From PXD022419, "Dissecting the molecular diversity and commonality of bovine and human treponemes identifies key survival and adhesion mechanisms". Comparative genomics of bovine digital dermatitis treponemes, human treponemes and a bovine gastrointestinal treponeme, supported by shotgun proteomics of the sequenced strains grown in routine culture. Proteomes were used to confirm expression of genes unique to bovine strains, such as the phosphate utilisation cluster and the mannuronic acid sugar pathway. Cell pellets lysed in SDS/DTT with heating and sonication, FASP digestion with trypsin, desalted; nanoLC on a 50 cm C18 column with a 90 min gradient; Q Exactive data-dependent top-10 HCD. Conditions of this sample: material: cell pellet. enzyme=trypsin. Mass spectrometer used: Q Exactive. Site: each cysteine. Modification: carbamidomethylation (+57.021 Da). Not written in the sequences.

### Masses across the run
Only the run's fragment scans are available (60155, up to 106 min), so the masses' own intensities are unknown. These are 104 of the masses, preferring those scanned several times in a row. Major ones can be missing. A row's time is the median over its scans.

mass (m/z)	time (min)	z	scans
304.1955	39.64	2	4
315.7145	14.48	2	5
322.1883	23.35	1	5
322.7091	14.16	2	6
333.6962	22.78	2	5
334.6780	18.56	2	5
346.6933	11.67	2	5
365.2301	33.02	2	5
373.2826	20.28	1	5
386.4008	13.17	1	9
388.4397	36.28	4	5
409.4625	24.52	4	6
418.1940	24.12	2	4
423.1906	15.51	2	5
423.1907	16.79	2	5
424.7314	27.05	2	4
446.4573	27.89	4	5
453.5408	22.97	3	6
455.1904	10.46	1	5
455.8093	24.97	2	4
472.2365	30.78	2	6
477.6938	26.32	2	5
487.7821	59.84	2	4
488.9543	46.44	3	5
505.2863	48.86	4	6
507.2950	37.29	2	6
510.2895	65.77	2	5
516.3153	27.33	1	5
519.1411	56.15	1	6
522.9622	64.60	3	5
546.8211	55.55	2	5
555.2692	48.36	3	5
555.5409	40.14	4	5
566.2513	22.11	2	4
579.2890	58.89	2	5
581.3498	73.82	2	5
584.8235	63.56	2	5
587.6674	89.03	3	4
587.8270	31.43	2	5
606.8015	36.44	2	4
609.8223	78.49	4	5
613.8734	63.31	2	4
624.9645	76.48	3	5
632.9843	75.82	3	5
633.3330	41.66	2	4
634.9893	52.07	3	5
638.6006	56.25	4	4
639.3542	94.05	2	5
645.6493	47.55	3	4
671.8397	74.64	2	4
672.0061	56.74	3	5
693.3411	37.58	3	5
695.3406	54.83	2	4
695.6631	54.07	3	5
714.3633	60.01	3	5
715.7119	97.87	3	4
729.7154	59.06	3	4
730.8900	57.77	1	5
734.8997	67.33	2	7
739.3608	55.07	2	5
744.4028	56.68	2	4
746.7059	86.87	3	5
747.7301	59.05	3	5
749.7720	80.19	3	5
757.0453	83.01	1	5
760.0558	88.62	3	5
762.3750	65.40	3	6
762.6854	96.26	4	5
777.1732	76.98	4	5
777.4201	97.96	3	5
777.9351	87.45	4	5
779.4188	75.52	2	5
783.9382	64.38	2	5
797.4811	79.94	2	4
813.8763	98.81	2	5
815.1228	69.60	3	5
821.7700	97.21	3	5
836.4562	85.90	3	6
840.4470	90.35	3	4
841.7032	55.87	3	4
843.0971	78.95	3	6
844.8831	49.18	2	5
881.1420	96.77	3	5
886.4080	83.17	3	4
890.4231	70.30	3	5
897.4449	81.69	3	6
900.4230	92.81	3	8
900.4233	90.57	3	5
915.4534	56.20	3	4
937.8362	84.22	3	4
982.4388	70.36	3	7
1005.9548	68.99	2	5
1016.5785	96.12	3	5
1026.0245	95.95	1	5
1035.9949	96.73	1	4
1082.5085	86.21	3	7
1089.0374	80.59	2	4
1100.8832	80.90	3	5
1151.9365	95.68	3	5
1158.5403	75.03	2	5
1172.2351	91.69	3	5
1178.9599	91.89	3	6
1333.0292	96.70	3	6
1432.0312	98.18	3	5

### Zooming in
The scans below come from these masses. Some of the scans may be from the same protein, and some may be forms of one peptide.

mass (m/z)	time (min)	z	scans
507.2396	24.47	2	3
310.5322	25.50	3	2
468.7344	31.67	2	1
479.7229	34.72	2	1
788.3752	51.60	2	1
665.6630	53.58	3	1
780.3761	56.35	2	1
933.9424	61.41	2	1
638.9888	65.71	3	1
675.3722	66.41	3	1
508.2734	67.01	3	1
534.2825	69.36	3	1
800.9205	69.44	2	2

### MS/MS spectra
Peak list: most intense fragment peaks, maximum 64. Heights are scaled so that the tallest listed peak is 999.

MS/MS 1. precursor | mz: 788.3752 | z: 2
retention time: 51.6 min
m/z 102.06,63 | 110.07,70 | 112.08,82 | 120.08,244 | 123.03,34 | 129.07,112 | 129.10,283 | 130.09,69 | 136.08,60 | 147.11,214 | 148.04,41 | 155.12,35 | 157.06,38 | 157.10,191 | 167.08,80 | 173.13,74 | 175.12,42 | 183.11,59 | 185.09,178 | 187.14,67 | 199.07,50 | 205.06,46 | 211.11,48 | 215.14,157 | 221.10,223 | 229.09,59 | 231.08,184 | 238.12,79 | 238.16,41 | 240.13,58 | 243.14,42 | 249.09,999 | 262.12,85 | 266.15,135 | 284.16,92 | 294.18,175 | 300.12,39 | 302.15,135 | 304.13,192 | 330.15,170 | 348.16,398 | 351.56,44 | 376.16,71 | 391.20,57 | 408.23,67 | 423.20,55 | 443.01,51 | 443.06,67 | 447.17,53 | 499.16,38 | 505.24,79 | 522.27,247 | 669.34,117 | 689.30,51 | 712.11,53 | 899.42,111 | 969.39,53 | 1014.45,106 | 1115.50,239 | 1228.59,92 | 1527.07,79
Call: M(+15.99)TVLTDTEFNNFK (confident, 99%)
Protein: protein-glutamate O-methyltransferase (cheR, A0A0B7GS86, Treponema phagedenis)
Annotated peaks: [(249.09, "b2"), (348.16, "b3"), (129.10, "y1-H2O"), (522.27, "y4"), (120.08, "immonium F"), (1115.50, "y9"), (221.10, "a2"), (147.11, "y1"), (231.08, "b2-H2O"), (185.09, "b2-CH4SO"), (294.18, "y2"), (330.15, "b3-H2O"), (215.14, "int(LT)"), (669.34, "y5"), (899.42, "y7"), (1014.45, "y8"), (1228.59, "y10"), (284.16, "b3-CH4SO"), (262.12, "int(FN)"), (505.24, "y4-NH3"), (376.16, "int(FNN)"), (130.09, "y1-NH3"), (187.14, "int(LT-CO)"), (408.23, "y3"), (102.06, "immonium E"), (229.09, "int(NN)"), (391.20, "y3-NH3"), (447.17, "int(TDTE)")]

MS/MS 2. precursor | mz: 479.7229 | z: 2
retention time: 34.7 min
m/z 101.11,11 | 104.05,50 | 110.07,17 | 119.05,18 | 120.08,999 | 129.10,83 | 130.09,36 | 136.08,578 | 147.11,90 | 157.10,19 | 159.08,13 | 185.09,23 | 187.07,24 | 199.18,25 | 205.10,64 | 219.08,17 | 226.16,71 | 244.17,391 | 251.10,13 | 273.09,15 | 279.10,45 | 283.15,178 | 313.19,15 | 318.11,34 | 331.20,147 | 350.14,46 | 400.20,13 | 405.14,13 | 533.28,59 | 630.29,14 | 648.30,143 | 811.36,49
Call: FYDAMSPK (confident, 99%)
Protein: protein-glutamate O-methyltransferase (cheR, A0A0B7GS86, Treponema phagedenis)
Annotated peaks: [(120.08, "immonium F"), (136.08, "immonium Y"), (244.17, "y2"), (283.15, "a2"), (331.20, "y3"), (648.30, "y6"), (147.11, "y1"), (129.10, "y1-H2O"), (226.16, "y2-H2O"), (533.28, "y5"), (104.05, "immonium M"), (811.36, "y7"), (350.14, "int(YDA)"), (279.10, "int(YD)"), (130.09, "y1-NH3"), (318.11, "int(DAM)"), (187.07, "int(DA)"), (185.09, "int(SP)"), (157.10, "int(SP-CO)"), (219.08, "int(MS)"), (313.19, "y3-H2O"), (630.29, "y6-H2O"), (251.10, "int(YD-CO)"), (405.14, "int(DAMS)"), (159.08, "int(DA-CO)"), (101.11, "immonium K")]

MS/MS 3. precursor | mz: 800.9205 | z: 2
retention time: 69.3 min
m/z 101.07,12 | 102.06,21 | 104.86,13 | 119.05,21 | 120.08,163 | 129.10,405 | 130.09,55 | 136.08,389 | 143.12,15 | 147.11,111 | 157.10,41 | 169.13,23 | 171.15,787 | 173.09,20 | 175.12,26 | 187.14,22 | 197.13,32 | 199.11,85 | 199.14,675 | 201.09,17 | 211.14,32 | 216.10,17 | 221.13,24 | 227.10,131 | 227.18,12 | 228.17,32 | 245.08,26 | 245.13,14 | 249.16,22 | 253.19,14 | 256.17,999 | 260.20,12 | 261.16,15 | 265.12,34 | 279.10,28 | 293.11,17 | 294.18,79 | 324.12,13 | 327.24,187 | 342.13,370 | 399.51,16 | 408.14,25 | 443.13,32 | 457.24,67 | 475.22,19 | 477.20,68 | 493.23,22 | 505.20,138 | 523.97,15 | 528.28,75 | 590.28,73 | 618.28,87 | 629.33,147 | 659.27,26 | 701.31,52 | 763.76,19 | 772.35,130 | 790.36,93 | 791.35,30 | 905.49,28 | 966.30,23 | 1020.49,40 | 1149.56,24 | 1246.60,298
Call: VVGVPEDYLTAYFK (confident, 99%)
Protein: protein-glutamate O-methyltransferase (cheR, A0A0B7GS86, Treponema phagedenis)
Annotated peaks: [(256.17, "b3"), (171.15, "a2"), (199.14, "b2"), (129.10, "y1-H2O"), (136.08, "immonium Y"), (342.13, "int(PED)"), (1246.60, "y10"), (120.08, "immonium F"), (629.33, "y5"), (505.20, "int(PEDY)"), (227.10, "int(PE)"), (147.11, "y1"), (618.28, "int(PEDYL)"), (199.11, "int(PE-CO)"), (294.18, "y2"), (528.28, "y4"), (457.24, "y3"), (130.09, "y1-NH3"), (157.10, "int(VG)"), (197.13, "int(VP)"), (228.17, "a3"), (279.10, "int(DY)"), (245.08, "int(ED)"), (408.14, "int(EDY)"), (1149.56, "y9"), (169.13, "int(VP-CO)"), (493.23, "int(DYLT)"), (102.06, "immonium E"), (173.09, "int(TA)"), (324.12, "int(PED-H2O)")]

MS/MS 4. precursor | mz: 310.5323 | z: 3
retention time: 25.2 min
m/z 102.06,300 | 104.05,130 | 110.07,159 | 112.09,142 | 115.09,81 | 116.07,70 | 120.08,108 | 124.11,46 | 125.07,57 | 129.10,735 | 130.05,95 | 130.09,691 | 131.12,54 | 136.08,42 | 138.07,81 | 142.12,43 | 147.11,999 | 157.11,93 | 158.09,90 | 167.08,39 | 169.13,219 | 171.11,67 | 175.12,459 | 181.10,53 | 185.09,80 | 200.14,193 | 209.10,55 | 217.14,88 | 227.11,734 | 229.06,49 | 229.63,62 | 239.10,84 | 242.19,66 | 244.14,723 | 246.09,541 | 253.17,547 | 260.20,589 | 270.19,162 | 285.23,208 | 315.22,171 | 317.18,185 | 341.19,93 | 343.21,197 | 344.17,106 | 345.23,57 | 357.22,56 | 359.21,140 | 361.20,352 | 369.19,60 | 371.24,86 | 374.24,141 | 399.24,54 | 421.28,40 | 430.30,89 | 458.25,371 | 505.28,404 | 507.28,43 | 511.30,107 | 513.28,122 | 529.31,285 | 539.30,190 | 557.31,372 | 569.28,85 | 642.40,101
Call: LRETGILK (confident, 99%)
Protein: protein-glutamate O-methyltransferase (cheR, A0A0B7GS86, Treponema phagedenis)
Annotated peaks: [(147.11, "y1"), (129.10, "y1-H2O"), (130.09, "y1-NH3"), (260.20, "y2"), (253.17, "b2-NH3"), (557.31, "b5"), (102.06, "immonium E"), (529.31, "a5"), (539.30, "b5-H2O"), (270.19, "b2"), (112.09, "immonium R-NH3"), (430.30, "y4"), (371.24, "a3"), (242.19, "y2-H2O"), (399.24, "b3")]

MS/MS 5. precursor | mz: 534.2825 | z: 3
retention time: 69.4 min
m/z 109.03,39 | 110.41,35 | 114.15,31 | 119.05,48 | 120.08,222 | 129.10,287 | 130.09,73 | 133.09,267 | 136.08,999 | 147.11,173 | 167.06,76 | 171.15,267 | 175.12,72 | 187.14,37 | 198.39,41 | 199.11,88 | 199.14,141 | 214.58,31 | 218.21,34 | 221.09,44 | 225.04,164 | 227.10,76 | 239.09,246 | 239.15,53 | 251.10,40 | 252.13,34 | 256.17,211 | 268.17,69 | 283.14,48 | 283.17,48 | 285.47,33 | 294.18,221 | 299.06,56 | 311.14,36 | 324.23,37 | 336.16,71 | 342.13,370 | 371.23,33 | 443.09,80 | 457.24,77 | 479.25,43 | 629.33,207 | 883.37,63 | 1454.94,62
Same neutral mass as scan 3, in a different charge state and at about the same time. The peaks in common include scan 3's b2, b3, y1, y2, y3 and y5.
Call: VVGVPEDYLTAYFK (fairly confident, 90%)
Protein: protein-glutamate O-methyltransferase (cheR, A0A0B7GS86, Treponema phagedenis)
Annotated peaks: [(136.08, "immonium Y"), (342.13, "int(PED)"), (129.10, "y1-H2O"), (171.15, "a2"), (120.08, "immonium F"), (294.18, "y2"), (256.17, "b3"), (629.33, "y5"), (147.11, "y1"), (199.14, "b2"), (199.11, "int(PE-CO)"), (457.24, "y3"), (227.10, "int(PE)"), (130.09, "y1-NH3"), (336.16, "int(TAY)"), (283.14, "int(YF-CO)"), (311.14, "int(YF)")]

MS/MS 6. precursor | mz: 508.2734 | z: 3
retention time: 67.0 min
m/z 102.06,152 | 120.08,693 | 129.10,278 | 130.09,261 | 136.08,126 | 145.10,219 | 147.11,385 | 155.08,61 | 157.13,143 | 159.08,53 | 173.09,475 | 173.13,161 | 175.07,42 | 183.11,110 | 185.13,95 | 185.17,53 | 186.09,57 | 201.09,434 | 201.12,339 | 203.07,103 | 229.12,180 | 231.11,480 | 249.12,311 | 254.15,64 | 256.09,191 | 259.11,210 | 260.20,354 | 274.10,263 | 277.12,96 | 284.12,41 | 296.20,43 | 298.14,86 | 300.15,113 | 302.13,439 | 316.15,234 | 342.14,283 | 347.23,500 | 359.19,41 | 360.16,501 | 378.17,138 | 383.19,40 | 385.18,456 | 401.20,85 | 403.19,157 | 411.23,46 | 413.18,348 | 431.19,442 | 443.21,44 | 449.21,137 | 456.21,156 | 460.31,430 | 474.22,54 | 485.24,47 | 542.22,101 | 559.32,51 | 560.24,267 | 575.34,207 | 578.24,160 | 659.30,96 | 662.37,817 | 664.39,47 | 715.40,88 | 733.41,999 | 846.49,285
Call: EFTAEVLASDLSLK (confident, 99%)
Protein: protein-glutamate O-methyltransferase (cheR, A0A0B7GS86, Treponema phagedenis)
Annotated peaks: [(733.41, "y7"), (662.37, "y6"), (120.08, "immonium F"), (360.16, "b3-H2O"), (347.23, "y3"), (173.09, "int(TA)"), (431.19, "b4-H2O"), (302.13, "int(TAE)"), (201.09, "int(AE)"), (460.31, "y4"), (147.11, "y1"), (260.20, "y2"), (201.12, "int(LS)"), (249.12, "a2"), (846.49, "y8"), (129.10, "y1-H2O"), (560.24, "b5-H2O"), (274.10, "int(ASD)"), (130.09, "y1-NH3"), (316.15, "int(SDL)"), (145.10, "int(TA-CO)"), (259.11, "b2-H2O"), (575.34, "y5"), (256.09, "int(ASD-H2O)"), (229.12, "int(EV)"), (173.13, "int(LS-CO)"), (578.24, "b5"), (102.06, "a1"), (157.13, "int(LA-CO)"), (378.17, "b3"), (449.21, "b4"), (300.15, "int(AEV)"), (183.11, "int(LS-H2O)"), (203.07, "int(SD)"), (659.30, "b6-H2O"), (277.12, "b2"), (185.13, "int(LA)"), (715.40, "y7-H2O"), (298.14, "int(SDL-H2O)"), (401.20, "int(TAEV)"), (155.08, "int(TA-H2O)"), (159.08, "int(AS)"), (175.07, "int(SD-CO)"), (284.12, "int(TAE-H2O)")]

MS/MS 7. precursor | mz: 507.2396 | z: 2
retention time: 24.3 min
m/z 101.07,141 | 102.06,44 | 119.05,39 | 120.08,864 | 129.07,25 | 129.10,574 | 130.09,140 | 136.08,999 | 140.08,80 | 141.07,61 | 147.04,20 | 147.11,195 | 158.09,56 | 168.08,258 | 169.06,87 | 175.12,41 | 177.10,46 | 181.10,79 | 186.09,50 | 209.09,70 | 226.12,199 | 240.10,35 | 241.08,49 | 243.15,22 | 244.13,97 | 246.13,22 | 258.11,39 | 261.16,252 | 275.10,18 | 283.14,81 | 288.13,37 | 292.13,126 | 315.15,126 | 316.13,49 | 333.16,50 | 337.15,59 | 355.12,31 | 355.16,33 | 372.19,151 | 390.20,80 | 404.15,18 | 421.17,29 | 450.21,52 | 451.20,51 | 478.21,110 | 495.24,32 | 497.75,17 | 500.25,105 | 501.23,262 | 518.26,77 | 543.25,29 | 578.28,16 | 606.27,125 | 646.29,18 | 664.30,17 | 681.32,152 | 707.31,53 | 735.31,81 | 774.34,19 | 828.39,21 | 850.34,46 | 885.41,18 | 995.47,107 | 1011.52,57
Call: QGFYQENK (confident, 99%)
Protein: protein-glutamate O-methyltransferase (cheR, A0A0B7GS86, Treponema phagedenis)
Annotated peaks: [(136.08, "immonium Y"), (120.08, "immonium F"), (129.10, "y1-H2O"), (501.23, "y4-NH3"), (168.08, "b2-H2O"), (261.16, "y2"), (147.11, "y1"), (681.32, "y5"), (372.19, "y3-H2O"), (101.07, "a1"), (130.09, "y1-NH3"), (292.13, "int(YQ)"), (315.15, "b3-H2O"), (606.27, "b5-H2O"), (478.21, "b4-H2O"), (500.25, "y4-H2O"), (244.13, "y2-NH3"), (169.06, "b2-NH3"), (735.31, "b6-H2O"), (390.20, "y3"), (518.26, "y4"), (158.09, "a2"), (333.16, "b3"), (186.09, "b2"), (316.13, "b3-NH3"), (850.34, "b7-NH3"), (102.06, "immonium E"), (258.11, "int(QE)"), (240.10, "int(QE-H2O)"), (421.17, "int(YQE)"), (243.15, "y2-H2O"), (828.39, "y6"), (885.41, "y7"), (664.30, "y5-NH3")]

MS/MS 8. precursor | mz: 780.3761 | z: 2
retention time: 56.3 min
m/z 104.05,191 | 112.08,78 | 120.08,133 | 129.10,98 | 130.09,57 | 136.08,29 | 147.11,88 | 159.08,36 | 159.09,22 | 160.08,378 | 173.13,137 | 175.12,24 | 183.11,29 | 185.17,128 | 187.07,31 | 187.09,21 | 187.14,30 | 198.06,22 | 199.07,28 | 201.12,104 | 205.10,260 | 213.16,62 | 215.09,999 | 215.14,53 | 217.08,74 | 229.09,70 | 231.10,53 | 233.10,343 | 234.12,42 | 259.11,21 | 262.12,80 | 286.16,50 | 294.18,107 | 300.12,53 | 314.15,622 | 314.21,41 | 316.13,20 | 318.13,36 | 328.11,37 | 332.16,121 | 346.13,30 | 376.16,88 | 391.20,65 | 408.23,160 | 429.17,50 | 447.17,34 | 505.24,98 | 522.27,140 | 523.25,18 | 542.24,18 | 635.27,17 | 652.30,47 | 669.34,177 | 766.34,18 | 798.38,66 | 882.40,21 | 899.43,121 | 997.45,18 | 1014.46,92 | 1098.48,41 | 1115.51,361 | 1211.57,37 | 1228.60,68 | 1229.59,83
Compared with scan 1, this peptide measures about 16.00 Da lighter. Shared peaks include that scan's y2, y3, y4, y5, y7, y8, y9 and y10. Moved by the same mass: that scan's b2 to 233.10, b3 to 332.16.
Call: MTVLTDTEFNNFK (confident, 99%)
Protein: protein-glutamate O-methyltransferase (cheR, A0A0B7GS86, Treponema phagedenis)
Annotated peaks: [(215.09, "b2-H2O"), (314.15, "b3-H2O"), (1115.51, "y9"), (233.10, "b2"), (205.10, "a2"), (104.05, "immonium M"), (669.34, "y5"), (408.23, "y3"), (522.27, "y4"), (173.13, "int(TV-CO)"), (120.08, "immonium F"), (185.17, "int(VL-CO)"), (332.16, "b3"), (899.43, "y7"), (294.18, "y2"), (201.12, "int(TV)"), (129.10, "y1-H2O"), (505.24, "y4-NH3"), (1014.46, "y8"), (376.16, "int(FNN)"), (147.11, "y1"), (262.12, "int(FN)"), (217.08, "int(TD)"), (229.09, "int(NN)"), (1228.60, "y10"), (798.38, "y6"), (391.20, "y3-NH3"), (213.16, "int(VL)"), (130.09, "y1-NH3"), (215.14, "int(LT)"), (300.12, "int(TDT-H2O)"), (231.10, "int(TE)"), (652.30, "y5-NH3"), (234.12, "int(FN-CO)"), (1098.48, "y9-NH3"), (314.21, "int(TVL)"), (328.11, "int(DTE-H2O)"), (318.13, "int(TDT)"), (447.17, "int(TDTE)"), (346.13, "int(DTE)"), (187.14, "int(LT-CO)"), (183.11, "int(TV-H2O)"), (199.07, "int(TD-H2O)"), (882.40, "y7-NH3")]

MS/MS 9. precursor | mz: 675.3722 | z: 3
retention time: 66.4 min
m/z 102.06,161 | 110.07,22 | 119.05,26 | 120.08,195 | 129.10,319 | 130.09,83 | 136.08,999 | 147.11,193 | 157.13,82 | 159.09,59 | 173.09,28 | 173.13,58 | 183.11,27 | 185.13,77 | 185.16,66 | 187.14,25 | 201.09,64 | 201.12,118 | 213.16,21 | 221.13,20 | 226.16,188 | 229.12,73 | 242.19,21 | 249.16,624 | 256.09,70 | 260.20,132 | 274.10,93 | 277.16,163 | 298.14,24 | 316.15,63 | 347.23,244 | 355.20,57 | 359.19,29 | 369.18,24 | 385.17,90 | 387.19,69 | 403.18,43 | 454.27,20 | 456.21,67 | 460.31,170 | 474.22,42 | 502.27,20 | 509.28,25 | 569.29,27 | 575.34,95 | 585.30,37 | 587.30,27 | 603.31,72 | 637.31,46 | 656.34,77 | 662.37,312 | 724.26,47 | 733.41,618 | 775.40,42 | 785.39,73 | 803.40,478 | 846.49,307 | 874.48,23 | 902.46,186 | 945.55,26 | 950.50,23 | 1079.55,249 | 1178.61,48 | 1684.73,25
Compared with scan 6, this peptide measures about 501.30 Da heavier. Recurring here: that scan's y1, y2, y3, y4, y5, y6, y7 and y8. Moved by the same mass: scan 6's b4 to 950.50 (b8 here), b5 to 1079.55 (b9 here).
Call: YLPKEFTAEVLASDLSLK (confident, 99%)
Protein: protein-glutamate O-methyltransferase (cheR, A0A0B7GS86, Treponema phagedenis)
Annotated peaks: [(136.08, "immonium Y"), (249.16, "a2"), (733.41, "y7"), (129.10, "y1-H2O"), (662.37, "y6"), (846.49, "y8"), (1079.55, "b9"), (347.23, "y3"), (120.08, "immonium F"), (147.11, "y1"), (226.16, "int(PK)"), (460.31, "y4"), (277.16, "b2"), (102.06, "immonium E"), (260.20, "y2"), (201.12, "int(LS)"), (575.34, "y5"), (274.10, "int(ASD)"), (130.09, "y1-NH3"), (157.13, "int(LA-CO)"), (185.13, "int(LA)"), (229.12, "int(EV)"), (603.31, "int(PKEFT)"), (256.09, "int(ASD-H2O)"), (387.19, "int(LASD)"), (185.16, "int(VL-CO)"), (201.09, "int(AE)"), (316.15, "int(SDL)"), (173.13, "int(LS-CO)"), (355.20, "int(PKE)"), (1178.61, "b10"), (403.18, "int(SDLS)"), (173.09, "int(TA)"), (183.11, "int(LS-H2O)"), (945.55, "y9"), (298.14, "int(SDL-H2O)"), (950.50, "b8"), (874.48, "y16(2+)"), (213.16, "int(VL)"), (242.19, "y2-H2O"), (502.27, "int(PKEF)")]

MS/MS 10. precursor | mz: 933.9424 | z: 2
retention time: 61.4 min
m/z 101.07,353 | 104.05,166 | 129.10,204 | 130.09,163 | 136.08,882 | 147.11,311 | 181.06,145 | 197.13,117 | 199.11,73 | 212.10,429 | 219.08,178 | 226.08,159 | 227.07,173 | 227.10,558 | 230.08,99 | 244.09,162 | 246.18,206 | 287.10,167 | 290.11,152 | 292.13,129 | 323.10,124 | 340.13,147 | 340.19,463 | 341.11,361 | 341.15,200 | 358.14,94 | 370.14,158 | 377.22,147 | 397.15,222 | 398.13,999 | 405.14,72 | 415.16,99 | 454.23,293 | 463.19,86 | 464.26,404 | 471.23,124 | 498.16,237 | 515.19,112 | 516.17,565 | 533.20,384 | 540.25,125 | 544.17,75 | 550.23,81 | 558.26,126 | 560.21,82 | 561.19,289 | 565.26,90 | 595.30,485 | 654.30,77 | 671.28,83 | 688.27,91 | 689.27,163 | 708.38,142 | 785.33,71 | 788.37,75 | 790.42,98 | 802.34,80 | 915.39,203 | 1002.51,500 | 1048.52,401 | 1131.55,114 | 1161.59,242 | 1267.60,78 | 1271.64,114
Call: QDNGYQINPEIMSMVK (confident, 99%)
Protein: protein-glutamate O-methyltransferase (cheR, A0A0B7GS86, Treponema phagedenis)
Annotated peaks: [(398.13, "b4-NH3"), (136.08, "immonium Y"), (227.10, "int(PE)"), (595.30, "y5"), (340.19, "int(PEI)"), (212.10, "int(NP)"), (464.26, "y4"), (1048.52, "y9"), (341.11, "b3-NH3"), (101.07, "a1"), (147.11, "y1"), (454.23, "int(INPE)"), (561.19, "b5-NH3"), (397.15, "b4-H2O"), (246.18, "y2"), (129.10, "y1-H2O"), (915.39, "b8-H2O"), (341.15, "int(NPE)"), (219.08, "int(MS)"), (227.07, "b2-NH3"), (287.10, "int(DNG)"), (104.05, "immonium M"), (130.09, "y1-NH3"), (244.09, "b2"), (226.08, "b2-H2O"), (340.13, "b3-H2O"), (377.22, "y3"), (708.38, "y6"), (292.13, "int(YQ)"), (558.26, "int(PEIMS)"), (471.23, "int(PEIM)"), (230.08, "int(DN)"), (415.16, "b4"), (358.14, "b3"), (688.27, "b6-H2O"), (463.19, "int(NGYQ)"), (560.21, "b5-H2O"), (802.34, "b7-NH3"), (199.11, "int(PE-CO)")]

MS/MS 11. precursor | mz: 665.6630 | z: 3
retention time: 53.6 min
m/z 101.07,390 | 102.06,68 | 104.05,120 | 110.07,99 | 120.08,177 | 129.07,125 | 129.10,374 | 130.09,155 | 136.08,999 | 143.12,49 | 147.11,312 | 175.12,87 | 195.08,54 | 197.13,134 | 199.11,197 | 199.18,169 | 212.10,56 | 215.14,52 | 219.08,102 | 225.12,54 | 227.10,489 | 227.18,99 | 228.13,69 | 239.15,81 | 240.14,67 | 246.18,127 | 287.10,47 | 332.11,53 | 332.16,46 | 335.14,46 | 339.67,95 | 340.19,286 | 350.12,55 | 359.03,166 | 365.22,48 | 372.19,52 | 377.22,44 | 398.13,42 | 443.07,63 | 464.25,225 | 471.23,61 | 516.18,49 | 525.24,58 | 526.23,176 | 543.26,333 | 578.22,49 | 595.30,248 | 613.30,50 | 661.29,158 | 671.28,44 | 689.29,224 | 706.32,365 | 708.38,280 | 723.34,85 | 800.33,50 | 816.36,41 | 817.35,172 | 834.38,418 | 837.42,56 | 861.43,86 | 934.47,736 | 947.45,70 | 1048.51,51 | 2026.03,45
Compared with scan 10, this peptide measures about 128.10 Da heavier. Shared peaks include scan 10's y1, y2, y3, y4, y5, y6 and y9. Shifted by that mass: that scan's b2 to 372.19 (b3 here), b4 to 543.26 (b5 here).
Call: KQDNGYQINPEIMSMVK (confident, 99%)
Protein: protein-glutamate O-methyltransferase (cheR, A0A0B7GS86, Treponema phagedenis)
Annotated peaks: [(136.08, "immonium Y"), (934.47, "y8"), (227.10, "int(PE)"), (834.38, "b7"), (101.07, "immonium Q"), (129.10, "y1-H2O"), (706.32, "b6"), (543.26, "b5"), (147.11, "y1"), (340.19, "int(PEI)"), (708.38, "y6"), (595.30, "y5"), (464.25, "y4"), (689.29, "b6-NH3"), (199.11, "int(PE-CO)"), (526.23, "b5-NH3"), (817.35, "b7-NH3"), (130.09, "y1-NH3"), (246.18, "y2"), (104.05, "immonium M"), (219.08, "int(MS)"), (239.15, "b2-H2O"), (947.45, "b8"), (228.13, "int(IN)"), (102.06, "immonium E"), (240.14, "b2-NH3"), (471.23, "int(PEIM)"), (525.24, "b5-H2O"), (212.10, "int(NP)"), (837.42, "y7"), (350.12, "int(MSM)"), (332.11, "int(MSM-H2O)"), (372.19, "b3"), (1048.51, "y9"), (287.10, "int(DNG)"), (335.14, "int(NGY)"), (332.16, "int(IMS)"), (377.22, "y3"), (816.36, "b7-H2O")]

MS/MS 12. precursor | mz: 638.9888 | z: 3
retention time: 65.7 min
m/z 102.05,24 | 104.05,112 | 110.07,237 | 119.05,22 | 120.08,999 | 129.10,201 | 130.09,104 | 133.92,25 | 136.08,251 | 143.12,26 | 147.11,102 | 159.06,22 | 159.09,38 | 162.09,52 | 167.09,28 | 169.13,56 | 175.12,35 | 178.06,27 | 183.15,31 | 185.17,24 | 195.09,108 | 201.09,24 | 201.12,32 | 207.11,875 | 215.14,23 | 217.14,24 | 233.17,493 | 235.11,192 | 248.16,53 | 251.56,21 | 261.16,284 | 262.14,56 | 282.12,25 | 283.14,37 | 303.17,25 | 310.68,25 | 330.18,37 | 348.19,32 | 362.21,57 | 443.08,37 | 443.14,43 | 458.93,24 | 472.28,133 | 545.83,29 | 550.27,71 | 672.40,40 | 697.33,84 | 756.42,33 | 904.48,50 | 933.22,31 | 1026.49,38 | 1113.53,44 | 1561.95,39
Call: SFLFIGHSESLFGMNTK (confident, 99%)
Protein: protein-glutamate O-methyltransferase (cheR, A0A0B7GS86, Treponema phagedenis)
Annotated peaks: [(120.08, "immonium F"), (207.11, "a2"), (233.17, "int(FL-CO)"), (261.16, "int(FL)"), (110.07, "immonium H"), (129.10, "y1-H2O"), (235.11, "b2"), (104.05, "immonium M"), (195.09, "int(GH)"), (130.09, "y1-NH3"), (147.11, "y1"), (697.33, "y6"), (550.27, "y5"), (362.21, "y3"), (248.16, "y2"), (1113.53, "y10"), (1026.49, "y9"), (330.18, "b3-H2O"), (348.19, "b3"), (201.12, "int(SL)"), (167.09, "int(GH-CO)"), (282.12, "int(GHS)"), (102.05, "immonium E")]

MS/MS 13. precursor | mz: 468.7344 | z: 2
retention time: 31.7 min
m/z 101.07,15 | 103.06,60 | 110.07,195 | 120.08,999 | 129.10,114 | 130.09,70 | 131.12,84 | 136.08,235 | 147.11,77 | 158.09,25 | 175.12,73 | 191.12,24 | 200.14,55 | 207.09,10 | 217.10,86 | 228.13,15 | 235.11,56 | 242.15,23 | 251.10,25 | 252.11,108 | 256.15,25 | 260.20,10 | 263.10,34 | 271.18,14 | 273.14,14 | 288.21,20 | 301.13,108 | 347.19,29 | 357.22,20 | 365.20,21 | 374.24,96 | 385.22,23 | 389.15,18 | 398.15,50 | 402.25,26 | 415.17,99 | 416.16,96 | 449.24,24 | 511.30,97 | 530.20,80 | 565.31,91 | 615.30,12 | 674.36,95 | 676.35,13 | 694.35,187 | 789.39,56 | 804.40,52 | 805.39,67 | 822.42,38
Call: FDYHNLK (confident, 99%)
Protein: protein-glutamate O-methyltransferase (cheR, A0A0B7GS86, Treponema phagedenis)
Annotated peaks: [(120.08, "immonium F"), (136.08, "immonium Y"), (110.07, "immonium H"), (129.10, "y1-H2O"), (301.13, "int(YH)"), (252.11, "int(HN)"), (415.17, "int(YHN)"), (511.30, "y4"), (416.16, "int(DYH)"), (374.24, "y3"), (674.36, "y5"), (530.20, "int(DYHN)"), (147.11, "y1"), (130.09, "y1-NH3"), (789.39, "y6"), (235.11, "a2"), (200.14, "int(NL-CO)"), (263.10, "b2"), (256.15, "y4(2+)"), (365.20, "int(HNL)"), (357.22, "y3-NH3"), (228.13, "int(NL)"), (273.14, "int(YH-CO)"), (260.20, "y2")]
Probably mixed in: LQEYNLR (2+, m/z 468.25): y1 175.12, b2 242.15, y2 288.21, y3 402.25, y4 565.31, y5 694.35, y6 822.42

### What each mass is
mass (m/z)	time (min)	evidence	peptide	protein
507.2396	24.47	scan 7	QGFYQENK	cheR
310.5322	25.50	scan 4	LRETGILK	cheR
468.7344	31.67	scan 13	FDYHNLK	cheR
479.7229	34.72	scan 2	FYDAMSPK	cheR
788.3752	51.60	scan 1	M(+15.99)TVLTDTEFNNFK	cheR
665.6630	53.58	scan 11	KQDNGYQINPEIMSMVK	cheR
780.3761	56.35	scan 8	MTVLTDTEFNNFK	cheR
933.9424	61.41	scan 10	QDNGYQINPEIMSMVK	cheR
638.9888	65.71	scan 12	SFLFIGHSESLFGMNTK	cheR
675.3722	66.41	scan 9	YLPKEFTAEVLASDLSLK	cheR
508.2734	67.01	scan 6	EFTAEVLASDLSLK	cheR
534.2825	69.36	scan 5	VVGVPEDYLTAYFK	cheR
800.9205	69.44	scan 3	VVGVPEDYLTAYFK	cheR

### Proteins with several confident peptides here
- Scans 1, 2, 3, 4, 5, 6, 7, 8, 9, 10, 11, 12 and 13: 11 peptides of protein-glutamate O-methyltransferase (cheR, A0A0B7GS86, Treponema phagedenis). These scans cover residues 1-13, 40-47, 129-146, 153-198 and 230-254 of its 270 residues.